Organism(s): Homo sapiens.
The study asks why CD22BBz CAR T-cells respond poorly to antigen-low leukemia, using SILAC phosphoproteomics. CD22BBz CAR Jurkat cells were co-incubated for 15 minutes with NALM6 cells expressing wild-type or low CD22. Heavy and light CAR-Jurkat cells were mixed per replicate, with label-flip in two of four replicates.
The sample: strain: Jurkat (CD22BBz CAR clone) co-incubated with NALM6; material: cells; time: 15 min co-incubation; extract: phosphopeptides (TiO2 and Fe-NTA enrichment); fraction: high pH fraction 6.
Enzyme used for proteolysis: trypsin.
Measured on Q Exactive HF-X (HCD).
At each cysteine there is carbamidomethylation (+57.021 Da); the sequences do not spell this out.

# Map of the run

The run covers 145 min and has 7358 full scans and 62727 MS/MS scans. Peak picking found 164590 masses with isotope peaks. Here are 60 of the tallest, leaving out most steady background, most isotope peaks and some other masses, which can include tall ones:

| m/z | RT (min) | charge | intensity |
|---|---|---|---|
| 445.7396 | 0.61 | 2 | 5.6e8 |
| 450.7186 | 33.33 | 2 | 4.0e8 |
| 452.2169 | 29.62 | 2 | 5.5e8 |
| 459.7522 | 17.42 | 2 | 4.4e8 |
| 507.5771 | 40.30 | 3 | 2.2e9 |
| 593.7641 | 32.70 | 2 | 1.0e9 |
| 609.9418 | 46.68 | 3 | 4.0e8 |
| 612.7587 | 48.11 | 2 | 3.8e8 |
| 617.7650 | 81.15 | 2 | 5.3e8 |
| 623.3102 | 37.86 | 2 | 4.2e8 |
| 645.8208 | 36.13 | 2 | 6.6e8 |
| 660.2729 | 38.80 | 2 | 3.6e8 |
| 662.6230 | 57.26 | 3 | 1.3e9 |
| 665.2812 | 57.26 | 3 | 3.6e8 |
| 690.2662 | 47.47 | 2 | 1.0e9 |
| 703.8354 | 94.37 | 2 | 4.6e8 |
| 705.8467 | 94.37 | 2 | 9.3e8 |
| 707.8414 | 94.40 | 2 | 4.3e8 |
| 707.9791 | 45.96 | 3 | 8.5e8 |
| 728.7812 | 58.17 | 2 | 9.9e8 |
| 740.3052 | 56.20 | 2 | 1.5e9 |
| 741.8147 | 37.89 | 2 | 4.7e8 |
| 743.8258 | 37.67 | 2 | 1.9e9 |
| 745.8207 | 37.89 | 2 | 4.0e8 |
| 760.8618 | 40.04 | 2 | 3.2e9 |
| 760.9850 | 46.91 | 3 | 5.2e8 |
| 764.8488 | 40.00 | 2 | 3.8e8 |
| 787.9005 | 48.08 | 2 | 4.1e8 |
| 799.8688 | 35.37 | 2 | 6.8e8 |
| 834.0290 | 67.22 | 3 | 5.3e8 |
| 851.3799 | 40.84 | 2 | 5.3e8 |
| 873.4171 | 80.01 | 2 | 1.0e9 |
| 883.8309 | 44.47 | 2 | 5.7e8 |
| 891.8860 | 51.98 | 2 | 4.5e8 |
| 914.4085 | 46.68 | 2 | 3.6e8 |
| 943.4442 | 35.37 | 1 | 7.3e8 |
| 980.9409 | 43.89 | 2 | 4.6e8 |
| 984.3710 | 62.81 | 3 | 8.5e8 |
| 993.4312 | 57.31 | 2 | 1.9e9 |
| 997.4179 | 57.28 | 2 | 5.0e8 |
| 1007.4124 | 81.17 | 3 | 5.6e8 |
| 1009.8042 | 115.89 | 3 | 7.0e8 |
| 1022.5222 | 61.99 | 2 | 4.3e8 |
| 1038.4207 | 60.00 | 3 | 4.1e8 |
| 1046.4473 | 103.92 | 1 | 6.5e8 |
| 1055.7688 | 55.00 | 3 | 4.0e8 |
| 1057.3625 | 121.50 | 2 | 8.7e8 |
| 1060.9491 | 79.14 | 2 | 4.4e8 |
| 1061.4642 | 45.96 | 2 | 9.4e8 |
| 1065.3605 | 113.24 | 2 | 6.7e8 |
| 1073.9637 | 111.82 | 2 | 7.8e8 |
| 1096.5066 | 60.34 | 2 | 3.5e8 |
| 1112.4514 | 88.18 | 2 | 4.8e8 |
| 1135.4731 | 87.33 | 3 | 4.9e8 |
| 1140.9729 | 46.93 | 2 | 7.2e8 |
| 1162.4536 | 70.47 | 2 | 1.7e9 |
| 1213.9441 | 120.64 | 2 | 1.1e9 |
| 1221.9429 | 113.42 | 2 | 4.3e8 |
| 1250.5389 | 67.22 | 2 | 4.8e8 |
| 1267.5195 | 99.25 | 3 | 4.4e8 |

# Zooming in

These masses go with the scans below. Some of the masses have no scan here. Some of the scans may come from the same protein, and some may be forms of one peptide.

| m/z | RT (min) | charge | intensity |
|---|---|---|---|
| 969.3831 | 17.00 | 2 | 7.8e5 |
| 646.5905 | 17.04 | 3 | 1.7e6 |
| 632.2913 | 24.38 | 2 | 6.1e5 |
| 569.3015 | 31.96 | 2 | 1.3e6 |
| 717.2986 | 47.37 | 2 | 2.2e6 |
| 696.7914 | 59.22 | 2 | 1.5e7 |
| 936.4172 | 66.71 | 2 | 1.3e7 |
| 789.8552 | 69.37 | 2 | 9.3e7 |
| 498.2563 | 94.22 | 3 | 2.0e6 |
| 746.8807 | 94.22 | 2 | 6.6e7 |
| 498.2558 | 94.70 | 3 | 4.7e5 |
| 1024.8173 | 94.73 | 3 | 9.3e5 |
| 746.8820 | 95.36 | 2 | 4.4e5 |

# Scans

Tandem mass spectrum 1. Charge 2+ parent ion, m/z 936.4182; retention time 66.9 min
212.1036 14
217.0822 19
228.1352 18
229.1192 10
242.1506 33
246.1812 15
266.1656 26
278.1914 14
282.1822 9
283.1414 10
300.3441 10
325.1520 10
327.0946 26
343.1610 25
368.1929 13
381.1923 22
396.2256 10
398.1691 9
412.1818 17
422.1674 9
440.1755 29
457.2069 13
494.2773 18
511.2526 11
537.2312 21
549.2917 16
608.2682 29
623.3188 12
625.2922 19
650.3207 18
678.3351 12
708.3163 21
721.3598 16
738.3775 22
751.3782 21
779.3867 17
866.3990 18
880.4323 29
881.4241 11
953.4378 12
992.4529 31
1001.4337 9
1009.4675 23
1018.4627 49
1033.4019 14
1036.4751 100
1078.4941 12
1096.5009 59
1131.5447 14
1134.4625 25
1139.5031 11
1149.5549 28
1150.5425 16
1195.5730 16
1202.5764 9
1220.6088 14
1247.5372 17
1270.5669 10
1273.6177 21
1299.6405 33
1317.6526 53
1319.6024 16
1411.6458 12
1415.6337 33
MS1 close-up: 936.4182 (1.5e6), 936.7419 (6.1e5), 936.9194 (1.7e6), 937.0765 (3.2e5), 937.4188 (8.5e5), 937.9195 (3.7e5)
Fragment matches: 266.1656 is y2 +DK[Label:2H(4)]; 381.1923 is y3 +D; 494.2773 is y4 +L; 623.3188 is y5 +E; 751.3782 is y6 +Q; 866.3990 is y7 +D; 1033.4019 is y8 +S[Phospho]; 1134.4625 is y9 +T; 1247.5372 is y10 +I; 1415.6337 is y12 +PA; 708.3163 is y12²⁺; 228.1352 is b3 +GGI; 343.1610 is b4 +D; 457.2069 is b5 +N; 625.2922 is b7 +PA; 738.3775 is b8 +I; 1036.4751 is y9-H3PO4; 1149.5549 is y10-H3PO4; 1220.6088 is y11-H3PO4; 1317.6526 is y12-H3PO4; 325.1520 is b4-H2O; 440.1755 is b5-NH3; 537.2312 is b6-NH3; 608.2682 is b7-NH3; 721.3598 is b8-NH3; 212.1036 is int. NP; 229.1192 is int. ID; 282.1822 is int. PAI; 283.1414 is int. NPA; 396.2256 is int. NPAI; 398.1691 is int. DNPA
Peptide call: GGIDNPAITS[Phospho]DQELDDK[Label:2H(4)]
Posterior probability: 65%
Also possible: GGIDNPAIT[Phospho]SDQELDDK[Label:2H(4)] - 35%
These differ only in where the modification sits.
Source protein: Rho GTPase-activating protein 5 (ARHGAP5, Q13017)

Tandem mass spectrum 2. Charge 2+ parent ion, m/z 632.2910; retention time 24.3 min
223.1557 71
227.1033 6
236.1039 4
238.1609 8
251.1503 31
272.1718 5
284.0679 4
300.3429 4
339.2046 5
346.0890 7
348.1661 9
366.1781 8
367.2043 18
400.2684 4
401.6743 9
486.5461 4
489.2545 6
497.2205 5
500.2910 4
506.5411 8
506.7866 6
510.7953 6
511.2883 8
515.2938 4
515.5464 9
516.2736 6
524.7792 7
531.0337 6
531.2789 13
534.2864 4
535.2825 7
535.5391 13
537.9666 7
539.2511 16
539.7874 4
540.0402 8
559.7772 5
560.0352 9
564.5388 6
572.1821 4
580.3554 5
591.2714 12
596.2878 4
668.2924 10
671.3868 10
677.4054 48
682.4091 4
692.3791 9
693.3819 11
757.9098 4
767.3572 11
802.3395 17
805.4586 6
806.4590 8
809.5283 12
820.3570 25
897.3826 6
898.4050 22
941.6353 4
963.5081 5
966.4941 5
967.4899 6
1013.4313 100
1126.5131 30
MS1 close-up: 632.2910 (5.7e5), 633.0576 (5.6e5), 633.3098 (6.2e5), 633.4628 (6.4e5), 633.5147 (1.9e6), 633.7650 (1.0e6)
Fragment matches: 238.1609 is y2 +GR[Label:13C(6)]; 367.2043 is y3 +E; 539.2511 is y5 +GD; 668.2924 is y6 +E; 767.3572 is y7 +V; 898.4050 is y8 +M; 1013.4313 is y9 +D; 1126.5131 is y10 +I; 251.1503 is b2 +HI; 366.1781 is b3 +D; 497.2205 is b4 +M; 596.2878 is b5 +V; 897.3826 is b8 +EGD; 348.1661 is b3-H2O; 223.1557 is a2
Peptide call: HIDMVEGDEGR[Label:13C(6)]
Posterior probability: 99%
Also possible: -
Source protein: Hexokinase-2 (HK2, P52789)

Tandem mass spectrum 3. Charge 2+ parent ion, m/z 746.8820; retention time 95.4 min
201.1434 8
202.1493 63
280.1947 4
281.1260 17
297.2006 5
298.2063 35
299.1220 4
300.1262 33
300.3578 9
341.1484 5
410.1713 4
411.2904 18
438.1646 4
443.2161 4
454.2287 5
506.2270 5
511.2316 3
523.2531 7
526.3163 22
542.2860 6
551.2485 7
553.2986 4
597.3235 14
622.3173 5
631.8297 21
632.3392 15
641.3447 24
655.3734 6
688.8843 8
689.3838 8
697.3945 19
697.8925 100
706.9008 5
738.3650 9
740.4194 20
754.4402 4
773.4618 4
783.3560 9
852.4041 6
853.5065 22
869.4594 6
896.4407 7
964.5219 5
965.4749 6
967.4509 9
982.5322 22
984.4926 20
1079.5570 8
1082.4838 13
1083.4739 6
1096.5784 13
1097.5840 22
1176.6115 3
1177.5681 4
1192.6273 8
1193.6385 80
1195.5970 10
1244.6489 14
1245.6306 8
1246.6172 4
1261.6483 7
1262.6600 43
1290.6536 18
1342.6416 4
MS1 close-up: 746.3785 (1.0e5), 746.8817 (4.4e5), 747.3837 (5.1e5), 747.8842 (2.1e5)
Fragment matches: 298.2063 is y2 +FK[Label:2H(4)]; 411.2904 is y3 +L; 526.3163 is y4 +D; 641.3447 is y5 +D; 740.4194 is y6 +V; 853.5065 is y7 +L; 982.5322 is y8 +E; 1096.5784 is y9 +N; 1193.6385 is y10 +P; 597.3235 is y10²⁺; 300.1262 is b2 +K[Label:2H(4)]S[Phospho]; 511.2316 is b4 +PN; 852.4041 is b7 +ELV; 967.4509 is b8 +D; 1082.4838 is b9 +D; 1342.6416 is b11 +LF; 280.1947 is y2-H2O; 964.5219 is y8-H2O; 1079.5570 is y9-NH3; 1176.6115 is y10-NH3; 1262.6600 is y11-H3PO4; 631.8297 is y11-H3PO4²⁺; 202.1493 is b2-H3PO4; 542.2860 is b5-H3PO4; 655.3734 is b6-H3PO4; 754.4402 is b7-H3PO4; 869.4594 is b8-H3PO4; 984.4926 is b9-H3PO4; 1097.5840 is b10-H3PO4; 1244.6489 is b11-H3PO4; 697.8925 is parent-H3PO4²⁺; 738.3650 is parent-NH3²⁺; 341.1484 is int. PNE; 443.2161 is int. LVDD; 454.2287 is int. PNEL; 553.2986 is int. PNELV
Peptide call: K[Label:2H(4)]S[Phospho]PNELVDDLFK[Label:2H(4)]
Posterior probability: 99%
Also possible: -
Source protein: NSFL1 cofactor p47 (NSFL1C, Q9UNZ2)

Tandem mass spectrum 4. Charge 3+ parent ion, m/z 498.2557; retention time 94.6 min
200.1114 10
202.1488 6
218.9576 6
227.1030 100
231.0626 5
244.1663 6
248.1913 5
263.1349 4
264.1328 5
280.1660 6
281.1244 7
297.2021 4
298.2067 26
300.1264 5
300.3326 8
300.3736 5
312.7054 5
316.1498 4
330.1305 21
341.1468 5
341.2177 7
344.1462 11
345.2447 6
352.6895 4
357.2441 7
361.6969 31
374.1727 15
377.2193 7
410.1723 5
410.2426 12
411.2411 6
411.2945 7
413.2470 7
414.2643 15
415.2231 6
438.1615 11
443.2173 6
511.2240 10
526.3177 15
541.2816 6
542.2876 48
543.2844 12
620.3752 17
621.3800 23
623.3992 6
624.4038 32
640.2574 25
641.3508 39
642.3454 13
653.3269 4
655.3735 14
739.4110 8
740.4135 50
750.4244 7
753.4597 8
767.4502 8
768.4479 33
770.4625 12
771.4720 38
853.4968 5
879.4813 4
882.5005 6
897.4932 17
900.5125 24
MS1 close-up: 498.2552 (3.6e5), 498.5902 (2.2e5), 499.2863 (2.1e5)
The same neutral mass as scan 3, in a different charge state. Shared peaks include scan 3's b2, b4, y2, y3, y4, y5, y6 and y7.
Fragment matches: 298.2067 is y2 +FK[Label:2H(4)]; 411.2945 is y3 +L; 526.3177 is y4 +D; 641.3508 is y5 +D; 740.4135 is y6 +V; 853.4968 is y7 +L; 300.1264 is b2 +K[Label:2H(4)]S[Phospho]; 511.2240 is b4 +PN; 202.1488 is b2-H3PO4; 413.2470 is b4-H3PO4; 542.2876 is b5-H3PO4; 655.3735 is b6-H3PO4; 330.1305 is int. VDD; 341.1468 is int. PNE; 344.1462 is int. DDL; 443.2173 is int. LVDD
Peptide call: K[Label:2H(4)]S[Phospho]PNELVDDLFK[Label:2H(4)]
Posterior probability: 99%
Also possible: -
Source protein: NSFL1 cofactor p47 (NSFL1C, Q9UNZ2)

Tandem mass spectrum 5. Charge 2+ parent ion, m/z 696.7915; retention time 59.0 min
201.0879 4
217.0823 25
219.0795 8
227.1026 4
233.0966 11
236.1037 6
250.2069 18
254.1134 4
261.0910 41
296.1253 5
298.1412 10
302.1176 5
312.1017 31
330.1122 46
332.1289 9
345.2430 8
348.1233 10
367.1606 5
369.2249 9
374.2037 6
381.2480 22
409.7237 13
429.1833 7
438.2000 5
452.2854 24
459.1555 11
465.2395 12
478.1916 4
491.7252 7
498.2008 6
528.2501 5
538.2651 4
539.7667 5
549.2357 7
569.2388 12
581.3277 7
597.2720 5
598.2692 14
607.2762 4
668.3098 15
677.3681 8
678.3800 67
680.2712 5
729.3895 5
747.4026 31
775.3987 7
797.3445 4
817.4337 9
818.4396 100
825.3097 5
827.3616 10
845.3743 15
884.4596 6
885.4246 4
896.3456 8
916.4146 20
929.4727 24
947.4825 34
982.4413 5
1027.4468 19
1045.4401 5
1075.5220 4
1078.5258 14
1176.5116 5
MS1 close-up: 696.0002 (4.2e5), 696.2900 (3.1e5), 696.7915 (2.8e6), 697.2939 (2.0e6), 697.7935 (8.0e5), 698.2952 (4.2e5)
Fragment matches: 250.2069 is y2 +VK[Label:2H(4)]; 381.2480 is y3 +M; 452.2854 is y4 +A; 581.3277 is y5 +E; 678.3800 is y6 +P; 845.3743 is y7 +S[Phospho]; 916.4146 is y8 +A; 217.0823 is b2 +ES; 348.1233 is b3 +M; 747.4026 is y7-H3PO4; 827.3616 is y7-H2O; 374.2037 is y7-H3PO4²⁺; 818.4396 is y8-H3PO4; 409.7237 is y8-H3PO4²⁺; 947.4825 is y9-H3PO4; 1027.4468 is y9-H2O; 1078.5258 is y10-H3PO4; 539.7667 is y10-H3PO4²⁺; 330.1122 is b3-H2O; 459.1555 is b4-H2O; 201.0879 is int. EA; 219.0795 is int. SM; 227.1026 is int. PE; 233.0966 is int. ME-CO; 261.0910 is int. ME; 298.1412 is int. PEA; 332.1289 is int. MEA; 429.1833 is int. PEAM; 528.2501 is int. PEAMV
Peptide call: ESMEAS[Phospho]PEAMVK[Label:2H(4)]
Posterior probability: 99%
Also possible: -
Source protein: MAP7 domain-containing protein 3 (MAP7D3, Q8IWC1)

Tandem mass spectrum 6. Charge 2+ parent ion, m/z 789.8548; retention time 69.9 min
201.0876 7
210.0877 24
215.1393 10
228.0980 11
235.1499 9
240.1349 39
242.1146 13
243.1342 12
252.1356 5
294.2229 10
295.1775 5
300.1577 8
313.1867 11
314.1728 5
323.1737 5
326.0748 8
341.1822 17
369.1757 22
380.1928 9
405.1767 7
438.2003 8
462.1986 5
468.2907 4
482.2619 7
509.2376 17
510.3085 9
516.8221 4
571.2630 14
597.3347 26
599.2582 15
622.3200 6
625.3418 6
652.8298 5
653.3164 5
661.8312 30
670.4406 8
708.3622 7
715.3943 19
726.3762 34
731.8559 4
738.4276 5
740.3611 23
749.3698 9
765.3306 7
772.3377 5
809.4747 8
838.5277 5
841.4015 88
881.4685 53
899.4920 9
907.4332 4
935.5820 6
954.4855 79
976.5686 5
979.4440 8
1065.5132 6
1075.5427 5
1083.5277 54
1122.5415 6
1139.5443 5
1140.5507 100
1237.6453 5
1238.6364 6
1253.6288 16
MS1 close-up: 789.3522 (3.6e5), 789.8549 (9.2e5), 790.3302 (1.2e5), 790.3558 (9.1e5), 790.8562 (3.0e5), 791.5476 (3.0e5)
Fragment matches: 294.2229 is y2 +LR[Label:13C(6)]; 597.3347 is y5 +SSE; 726.3762 is y6 +E; 841.4015 is y7 +D; 954.4855 is y8 +I; 1083.5277 is y9 +E; 1140.5507 is y10 +G; 1253.6288 is y11 +L; 326.0748 is b3 +ASS[Phospho]; 708.3622 is y6-H2O; 1065.5132 is y9-H2O; 1122.5415 is y10-H2O; 661.8312 is y12-H3PO4²⁺; 228.0980 is b3-H3PO4; 341.1822 is b4-H3PO4; 215.1393 is int. EI-CO; 243.1342 is int. EI; 300.1577 is int. LGE
Peptide call: ASS[Phospho]LGEIDESSELR[Label:13C(6)]
Posterior probability: 80%
Also possible: AS[Phospho]SLGEIDESSELR[Label:13C(6)] - 20%
These differ only in where the modification sits.
Source protein: Serine/threonine-protein kinase N2 (PKN2, Q16513)

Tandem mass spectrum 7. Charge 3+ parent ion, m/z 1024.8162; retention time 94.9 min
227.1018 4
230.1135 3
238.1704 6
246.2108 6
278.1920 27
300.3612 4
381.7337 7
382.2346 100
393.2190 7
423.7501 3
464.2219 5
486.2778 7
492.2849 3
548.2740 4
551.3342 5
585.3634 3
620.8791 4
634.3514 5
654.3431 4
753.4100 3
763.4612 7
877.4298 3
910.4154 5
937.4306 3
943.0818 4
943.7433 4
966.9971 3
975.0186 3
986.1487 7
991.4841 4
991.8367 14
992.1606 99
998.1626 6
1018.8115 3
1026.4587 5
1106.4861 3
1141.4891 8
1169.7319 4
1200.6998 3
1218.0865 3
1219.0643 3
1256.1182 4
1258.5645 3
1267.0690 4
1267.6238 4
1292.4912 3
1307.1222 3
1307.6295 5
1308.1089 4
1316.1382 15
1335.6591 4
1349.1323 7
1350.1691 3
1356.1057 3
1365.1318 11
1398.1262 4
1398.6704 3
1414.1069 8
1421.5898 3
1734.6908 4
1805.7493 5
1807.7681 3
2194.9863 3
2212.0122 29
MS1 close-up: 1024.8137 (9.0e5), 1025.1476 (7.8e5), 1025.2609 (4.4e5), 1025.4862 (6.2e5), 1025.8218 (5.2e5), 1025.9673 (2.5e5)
Fragment matches: 278.1920 is y2 +PR[Label:13C(6)]; 763.4612 is y6; 382.2346 is y6²⁺; 634.3514 is y10²⁺; 464.2219 is b4; 1026.4587 is b9; 1141.4891 is b10 +D; 1805.7493 is b16; 1398.1262 is b24²⁺; 423.7501 is y7-H3PO4²⁺; 1169.7319 is y10-H3PO4; 585.3634 is y10-H3PO4²⁺; 620.8791 is y11-H3PO4²⁺; 975.0186 is y17-H3PO4²⁺; 1256.1182 is y22-H3PO4²⁺; 2212.0122 is b20-H3PO4; 1349.1323 is b24-H3PO4²⁺; 992.1606 is parent-H3PO4³⁺; 1018.8115 is parent-H2O³⁺; 227.1018 is int. EP; 486.2778 is int. PPR[Label:13C(6)]E
Peptide call: GR[Label:13C(6)]EDVSNFDDEFTSEAPILT[Phospho]PPR[Label:13C(6)]EPR[Label:13C(6)]
Posterior probability: 90%
Also possible: -
Source protein: Serine/threonine-protein kinase N2 (PKN2, Q16513)

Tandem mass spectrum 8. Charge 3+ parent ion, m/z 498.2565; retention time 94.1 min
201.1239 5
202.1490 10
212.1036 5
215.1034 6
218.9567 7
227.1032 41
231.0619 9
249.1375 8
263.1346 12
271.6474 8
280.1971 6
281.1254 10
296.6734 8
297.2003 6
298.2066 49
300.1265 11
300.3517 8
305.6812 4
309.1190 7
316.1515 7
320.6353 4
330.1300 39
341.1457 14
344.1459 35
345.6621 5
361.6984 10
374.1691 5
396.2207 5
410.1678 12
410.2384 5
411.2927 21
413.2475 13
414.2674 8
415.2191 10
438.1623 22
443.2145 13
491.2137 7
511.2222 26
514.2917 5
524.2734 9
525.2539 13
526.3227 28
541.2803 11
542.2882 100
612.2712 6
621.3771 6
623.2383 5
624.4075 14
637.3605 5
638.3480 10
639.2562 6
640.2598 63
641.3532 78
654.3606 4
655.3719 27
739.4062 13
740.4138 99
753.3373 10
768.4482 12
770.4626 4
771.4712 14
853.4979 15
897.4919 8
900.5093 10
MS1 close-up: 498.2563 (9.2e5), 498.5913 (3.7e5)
Same neutral mass as scan 3, in a different charge state. Recurring here: scan 3's b2, b4, y2, y3, y4, y5, y6 and y7.
Fragment matches: 298.2066 is y2 +FK[Label:2H(4)]; 411.2927 is y3 +L; 526.3227 is y4 +D; 641.3532 is y5 +D; 740.4138 is y6 +V; 853.4979 is y7 +L; 300.1265 is b2 +K[Label:2H(4)]S[Phospho]; 511.2222 is b4 +PN; 640.2598 is b5 +E; 320.6353 is b5²⁺; 753.3373 is b6 +L; 280.1971 is y2-H2O; 361.6984 is y6-H2O²⁺; 202.1490 is b2-H3PO4; 413.2475 is b4-H3PO4; 542.2882 is b5-H3PO4; 623.2383 is b5-NH3; 271.6474 is b5-H3PO4²⁺; 655.3719 is b6-H3PO4; 612.2712 is a5; 212.1036 is int. PN; 215.1034 is int. VD; 231.0619 is int. DD; 330.1300 is int. VDD; 341.1457 is int. PNE; 344.1459 is int. DDL; 443.2145 is int. LVDD; 491.2137 is int. DDLF
Peptide call: K[Label:2H(4)]S[Phospho]PNELVDDLFK[Label:2H(4)]
Posterior probability: 99%
Also possible: -
Source protein: NSFL1 cofactor p47 (NSFL1C, Q9UNZ2)

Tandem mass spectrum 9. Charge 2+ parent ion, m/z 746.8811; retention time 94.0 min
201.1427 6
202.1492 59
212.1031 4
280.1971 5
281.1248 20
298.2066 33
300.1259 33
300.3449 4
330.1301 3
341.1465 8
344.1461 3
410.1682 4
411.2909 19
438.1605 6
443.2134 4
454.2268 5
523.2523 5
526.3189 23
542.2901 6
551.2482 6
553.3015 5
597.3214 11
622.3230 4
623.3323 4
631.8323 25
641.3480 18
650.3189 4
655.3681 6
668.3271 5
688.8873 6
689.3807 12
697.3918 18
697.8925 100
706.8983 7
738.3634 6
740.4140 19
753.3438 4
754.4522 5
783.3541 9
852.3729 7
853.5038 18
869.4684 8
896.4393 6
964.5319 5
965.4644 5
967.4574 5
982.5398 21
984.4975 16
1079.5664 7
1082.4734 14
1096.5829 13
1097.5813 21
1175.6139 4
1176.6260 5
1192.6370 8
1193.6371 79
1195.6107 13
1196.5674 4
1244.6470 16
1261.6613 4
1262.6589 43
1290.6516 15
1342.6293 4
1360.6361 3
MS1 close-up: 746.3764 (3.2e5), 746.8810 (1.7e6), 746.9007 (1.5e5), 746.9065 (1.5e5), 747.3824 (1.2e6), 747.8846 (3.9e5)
The same neutral mass as scan 8, at another charge and at about the same time. The peaks in common include that scan's b2, b6, y2, y3, y4, y5, y6 and y7.
Fragment matches: 298.2066 is y2 +FK[Label:2H(4)]; 411.2909 is y3 +L; 526.3189 is y4 +D; 641.3480 is y5 +D; 740.4140 is y6 +V; 853.5038 is y7 +L; 982.5398 is y8 +E; 1096.5829 is y9 +N; 1193.6371 is y10 +P; 597.3214 is y10²⁺; 1360.6361 is y11 +S[Phospho]; 300.1259 is b2 +K[Label:2H(4)]S[Phospho]; 753.3438 is b6; 1082.4734 is b9 +VDD; 1342.6293 is b11 +LF; 280.1971 is y2-H2O; 623.3323 is y5-H2O; 964.5319 is y8-H2O; 1079.5664 is y9-NH3; 1262.6589 is y11-H3PO4; 631.8323 is y11-H3PO4²⁺; 202.1492 is b2-H3PO4; 542.2901 is b5-H3PO4; 655.3681 is b6-H3PO4; 869.4684 is b8-H3PO4; 984.4975 is b9-H3PO4; 1097.5813 is b10-H3PO4; 1244.6470 is b11-H3PO4; 697.8925 is parent-H3PO4²⁺; 738.3634 is parent-NH3²⁺; 212.1031 is int. PN; 330.1301 is int. VDD; 341.1465 is int. PNE; 344.1461 is int. DDL; 443.2134 is int. LVDD; 454.2268 is int. PNEL; 553.3015 is int. PNELV; 668.3271 is int. PNELVD
Peptide call: K[Label:2H(4)]S[Phospho]PNELVDDLFK[Label:2H(4)]
Posterior probability: 99%
Also possible: -
Source protein: NSFL1 cofactor p47 (NSFL1C, Q9UNZ2)

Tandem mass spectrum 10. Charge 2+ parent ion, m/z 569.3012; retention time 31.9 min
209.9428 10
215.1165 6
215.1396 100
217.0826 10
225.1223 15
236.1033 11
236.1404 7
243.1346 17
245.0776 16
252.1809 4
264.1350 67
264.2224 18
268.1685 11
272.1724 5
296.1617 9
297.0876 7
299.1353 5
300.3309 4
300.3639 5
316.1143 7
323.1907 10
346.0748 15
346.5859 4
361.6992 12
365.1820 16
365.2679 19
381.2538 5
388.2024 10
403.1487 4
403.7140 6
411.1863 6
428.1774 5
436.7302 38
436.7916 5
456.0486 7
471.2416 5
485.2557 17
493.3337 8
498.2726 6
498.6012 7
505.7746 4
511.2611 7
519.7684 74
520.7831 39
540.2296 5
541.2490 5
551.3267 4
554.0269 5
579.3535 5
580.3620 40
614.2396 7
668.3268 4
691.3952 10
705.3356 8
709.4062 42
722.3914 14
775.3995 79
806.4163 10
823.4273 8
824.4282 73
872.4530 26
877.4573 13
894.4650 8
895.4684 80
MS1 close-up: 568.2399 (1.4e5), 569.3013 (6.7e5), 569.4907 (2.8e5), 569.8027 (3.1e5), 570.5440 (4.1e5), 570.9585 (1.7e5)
Fragment matches: 264.2224 is y2 +LK[Label:2H(4)]; 365.2679 is y3 +T; 493.3337 is y4 +Q; 580.3620 is y5 +S; 709.4062 is y6 +E; 824.4282 is y7 +D; 895.4684 is y8 +A; 243.1346 is b2 +EL; 691.3952 is y6-H2O; 806.4163 is y7-H2O; 403.7140 is y7-H2O²⁺; 877.4573 is y8-H2O; 225.1223 is b2-H2O; 296.1617 is b3-H2O; 411.1863 is b4-H2O; 540.2296 is b5-H2O; 215.1396 is a2; 217.0826 is int. ES; 245.0776 is int. DE; 316.1143 is int. ADE; 403.1487 is int. ADES
Peptide call: ELADESQTLK[Label:2H(4)]
Posterior probability: 99%
Also possible: -
Source protein: NSFL1 cofactor p47 (NSFL1C, Q9UNZ2)

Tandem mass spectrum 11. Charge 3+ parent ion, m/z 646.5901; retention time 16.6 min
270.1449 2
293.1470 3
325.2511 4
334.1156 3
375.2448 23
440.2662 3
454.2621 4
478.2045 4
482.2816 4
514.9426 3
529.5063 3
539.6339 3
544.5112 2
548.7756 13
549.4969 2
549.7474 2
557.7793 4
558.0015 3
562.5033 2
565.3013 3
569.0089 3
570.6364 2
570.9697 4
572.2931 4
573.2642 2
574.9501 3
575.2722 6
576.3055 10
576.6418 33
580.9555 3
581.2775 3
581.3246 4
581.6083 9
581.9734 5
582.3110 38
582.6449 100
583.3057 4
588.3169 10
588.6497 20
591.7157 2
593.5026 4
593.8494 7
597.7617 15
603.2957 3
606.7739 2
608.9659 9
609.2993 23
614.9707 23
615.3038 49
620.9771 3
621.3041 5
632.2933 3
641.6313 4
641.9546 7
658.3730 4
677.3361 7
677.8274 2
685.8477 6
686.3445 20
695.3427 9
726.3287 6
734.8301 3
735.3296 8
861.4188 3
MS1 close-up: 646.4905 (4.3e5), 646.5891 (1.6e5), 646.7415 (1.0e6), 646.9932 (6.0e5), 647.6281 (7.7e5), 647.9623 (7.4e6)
Fragment matches: 440.2662 is y4; 658.3730 is y6 +AF; 293.1470 is b5-H3PO4²⁺; 591.7157 is b10-H3PO4²⁺
Peptide call: R[Label:13C(6)]THS[Phospho]DAS[Phospho]DDEAFTTSK[Label:2H(4)]
Posterior probability: 40%
Also possible: R[Label:13C(6)]T[Phospho]HSDAS[Phospho]DDEAFTTSK[Label:2H(4)] - 15%
These differ only in where the modification sits.
Source protein: Rho GTPase-activating protein 5 (ARHGAP5, Q13017), if the peptide is right

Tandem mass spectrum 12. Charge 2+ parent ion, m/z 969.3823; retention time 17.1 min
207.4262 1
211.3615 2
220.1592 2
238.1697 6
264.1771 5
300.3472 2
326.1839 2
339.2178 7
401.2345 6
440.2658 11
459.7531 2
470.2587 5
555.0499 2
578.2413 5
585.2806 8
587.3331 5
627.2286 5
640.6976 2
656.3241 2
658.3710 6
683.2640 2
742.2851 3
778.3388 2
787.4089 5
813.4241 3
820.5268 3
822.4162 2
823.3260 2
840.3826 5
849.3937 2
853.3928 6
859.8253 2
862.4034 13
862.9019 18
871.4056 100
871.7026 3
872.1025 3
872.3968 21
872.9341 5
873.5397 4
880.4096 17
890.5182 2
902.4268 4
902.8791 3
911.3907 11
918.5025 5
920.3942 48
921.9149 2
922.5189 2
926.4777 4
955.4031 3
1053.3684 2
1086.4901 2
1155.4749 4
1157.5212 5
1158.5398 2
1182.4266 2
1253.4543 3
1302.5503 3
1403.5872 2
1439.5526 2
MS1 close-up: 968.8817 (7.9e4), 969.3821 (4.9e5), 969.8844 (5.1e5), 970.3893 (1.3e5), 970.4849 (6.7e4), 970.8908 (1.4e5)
Fragment matches: 238.1697 is y2 +SK[Label:2H(4)]; 339.2178 is y3 +T; 440.2658 is y4 +T; 587.3331 is y5 +F; 658.3710 is y6 +A; 787.4089 is y7 +E; 902.4268 is y8 +D; 264.1771 is b2 +R[Label:13C(6)]T; 401.2345 is b3 +H; 683.2640 is b5 +S[Phospho]D; 640.6976 is b10²⁺; 220.1592 is y2-H2O; 1086.4901 is y10-H3PO4; 1157.5212 is y11-H3PO4; 1439.5526 is y13-H3PO4; 470.2587 is b4-H3PO4; 585.2806 is b5-H3PO4; 656.3241 is b6-H3PO4; 823.3260 is b7-H3PO4; 1053.3684 is b9-H3PO4; 1182.4266 is b10-H3PO4; 1253.4543 is b11-H3PO4; 627.2286 is b11-H3PO4²⁺; 920.3942 is parent-H3PO4²⁺
Peptide call: R[Label:13C(6)]THS[Phospho]DAS[Phospho]DDEAFTTSK[Label:2H(4)]
Posterior probability: 99%
Also possible: -
Source protein: Rho GTPase-activating protein 5 (ARHGAP5, Q13017)

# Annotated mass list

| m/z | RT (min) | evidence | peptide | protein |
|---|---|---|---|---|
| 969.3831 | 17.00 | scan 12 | R[Label:13C(6)]THS[Phospho]DAS[Phospho]DDEAFTTSK[Label:2H(4)] | ARHGAP5 |
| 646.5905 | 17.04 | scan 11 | R[Label:13C(6)]THS[Phospho]DAS[Phospho]DDEAFTTSK[Label:2H(4)] (only a guess) | ARHGAP5, if the peptide is right |
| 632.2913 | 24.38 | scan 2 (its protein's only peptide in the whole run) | HIDMVEGDEGR[Label:13C(6)] | HK2 (rests on one peptide) |
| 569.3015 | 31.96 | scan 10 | ELADESQTLK[Label:2H(4)] | NSFL1C |
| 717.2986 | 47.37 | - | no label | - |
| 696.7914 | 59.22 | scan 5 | ESMEAS[Phospho]PEAMVK[Label:2H(4)] | MAP7D3 |
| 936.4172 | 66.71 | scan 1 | GGIDNPAITS[Phospho]DQELDDK[Label:2H(4)] (site uncertain) | ARHGAP5 |
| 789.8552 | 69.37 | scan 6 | ASS[Phospho]LGEIDESSELR[Label:13C(6)] (site uncertain) | PKN2 |
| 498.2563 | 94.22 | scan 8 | K[Label:2H(4)]S[Phospho]PNELVDDLFK[Label:2H(4)] | NSFL1C |
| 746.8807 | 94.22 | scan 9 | K[Label:2H(4)]S[Phospho]PNELVDDLFK[Label:2H(4)] | NSFL1C |
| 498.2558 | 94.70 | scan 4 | K[Label:2H(4)]S[Phospho]PNELVDDLFK[Label:2H(4)] | NSFL1C |
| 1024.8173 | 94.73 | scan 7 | GR[Label:13C(6)]EDVSNFDDEFTSEAPILT[Phospho]PPR[Label:13C(6)]EPR[Label:13C(6)] | PKN2 |
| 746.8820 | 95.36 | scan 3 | K[Label:2H(4)]S[Phospho]PNELVDDLFK[Label:2H(4)] | NSFL1C |

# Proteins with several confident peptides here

- Scans 1 and 12: 2 peptides of Rho GTPase-activating protein 5 (ARHGAP5, Q13017). These scans cover residues 1170-1185 and 1209-1225 of its 1502 residues. Scan 11 may belong here too.
- Scans 3, 4, 8, 9 and 10: 2 peptides of NSFL1 cofactor p47 (NSFL1C, Q9UNZ2). These scans cover residues 113-124 and 347-356 of its 370 residues.
- Scans 6 and 7: 2 peptides of Serine/threonine-protein kinase N2 (PKN2, Q16513). These scans cover residues 581-594 and 939-964 of its 984 residues.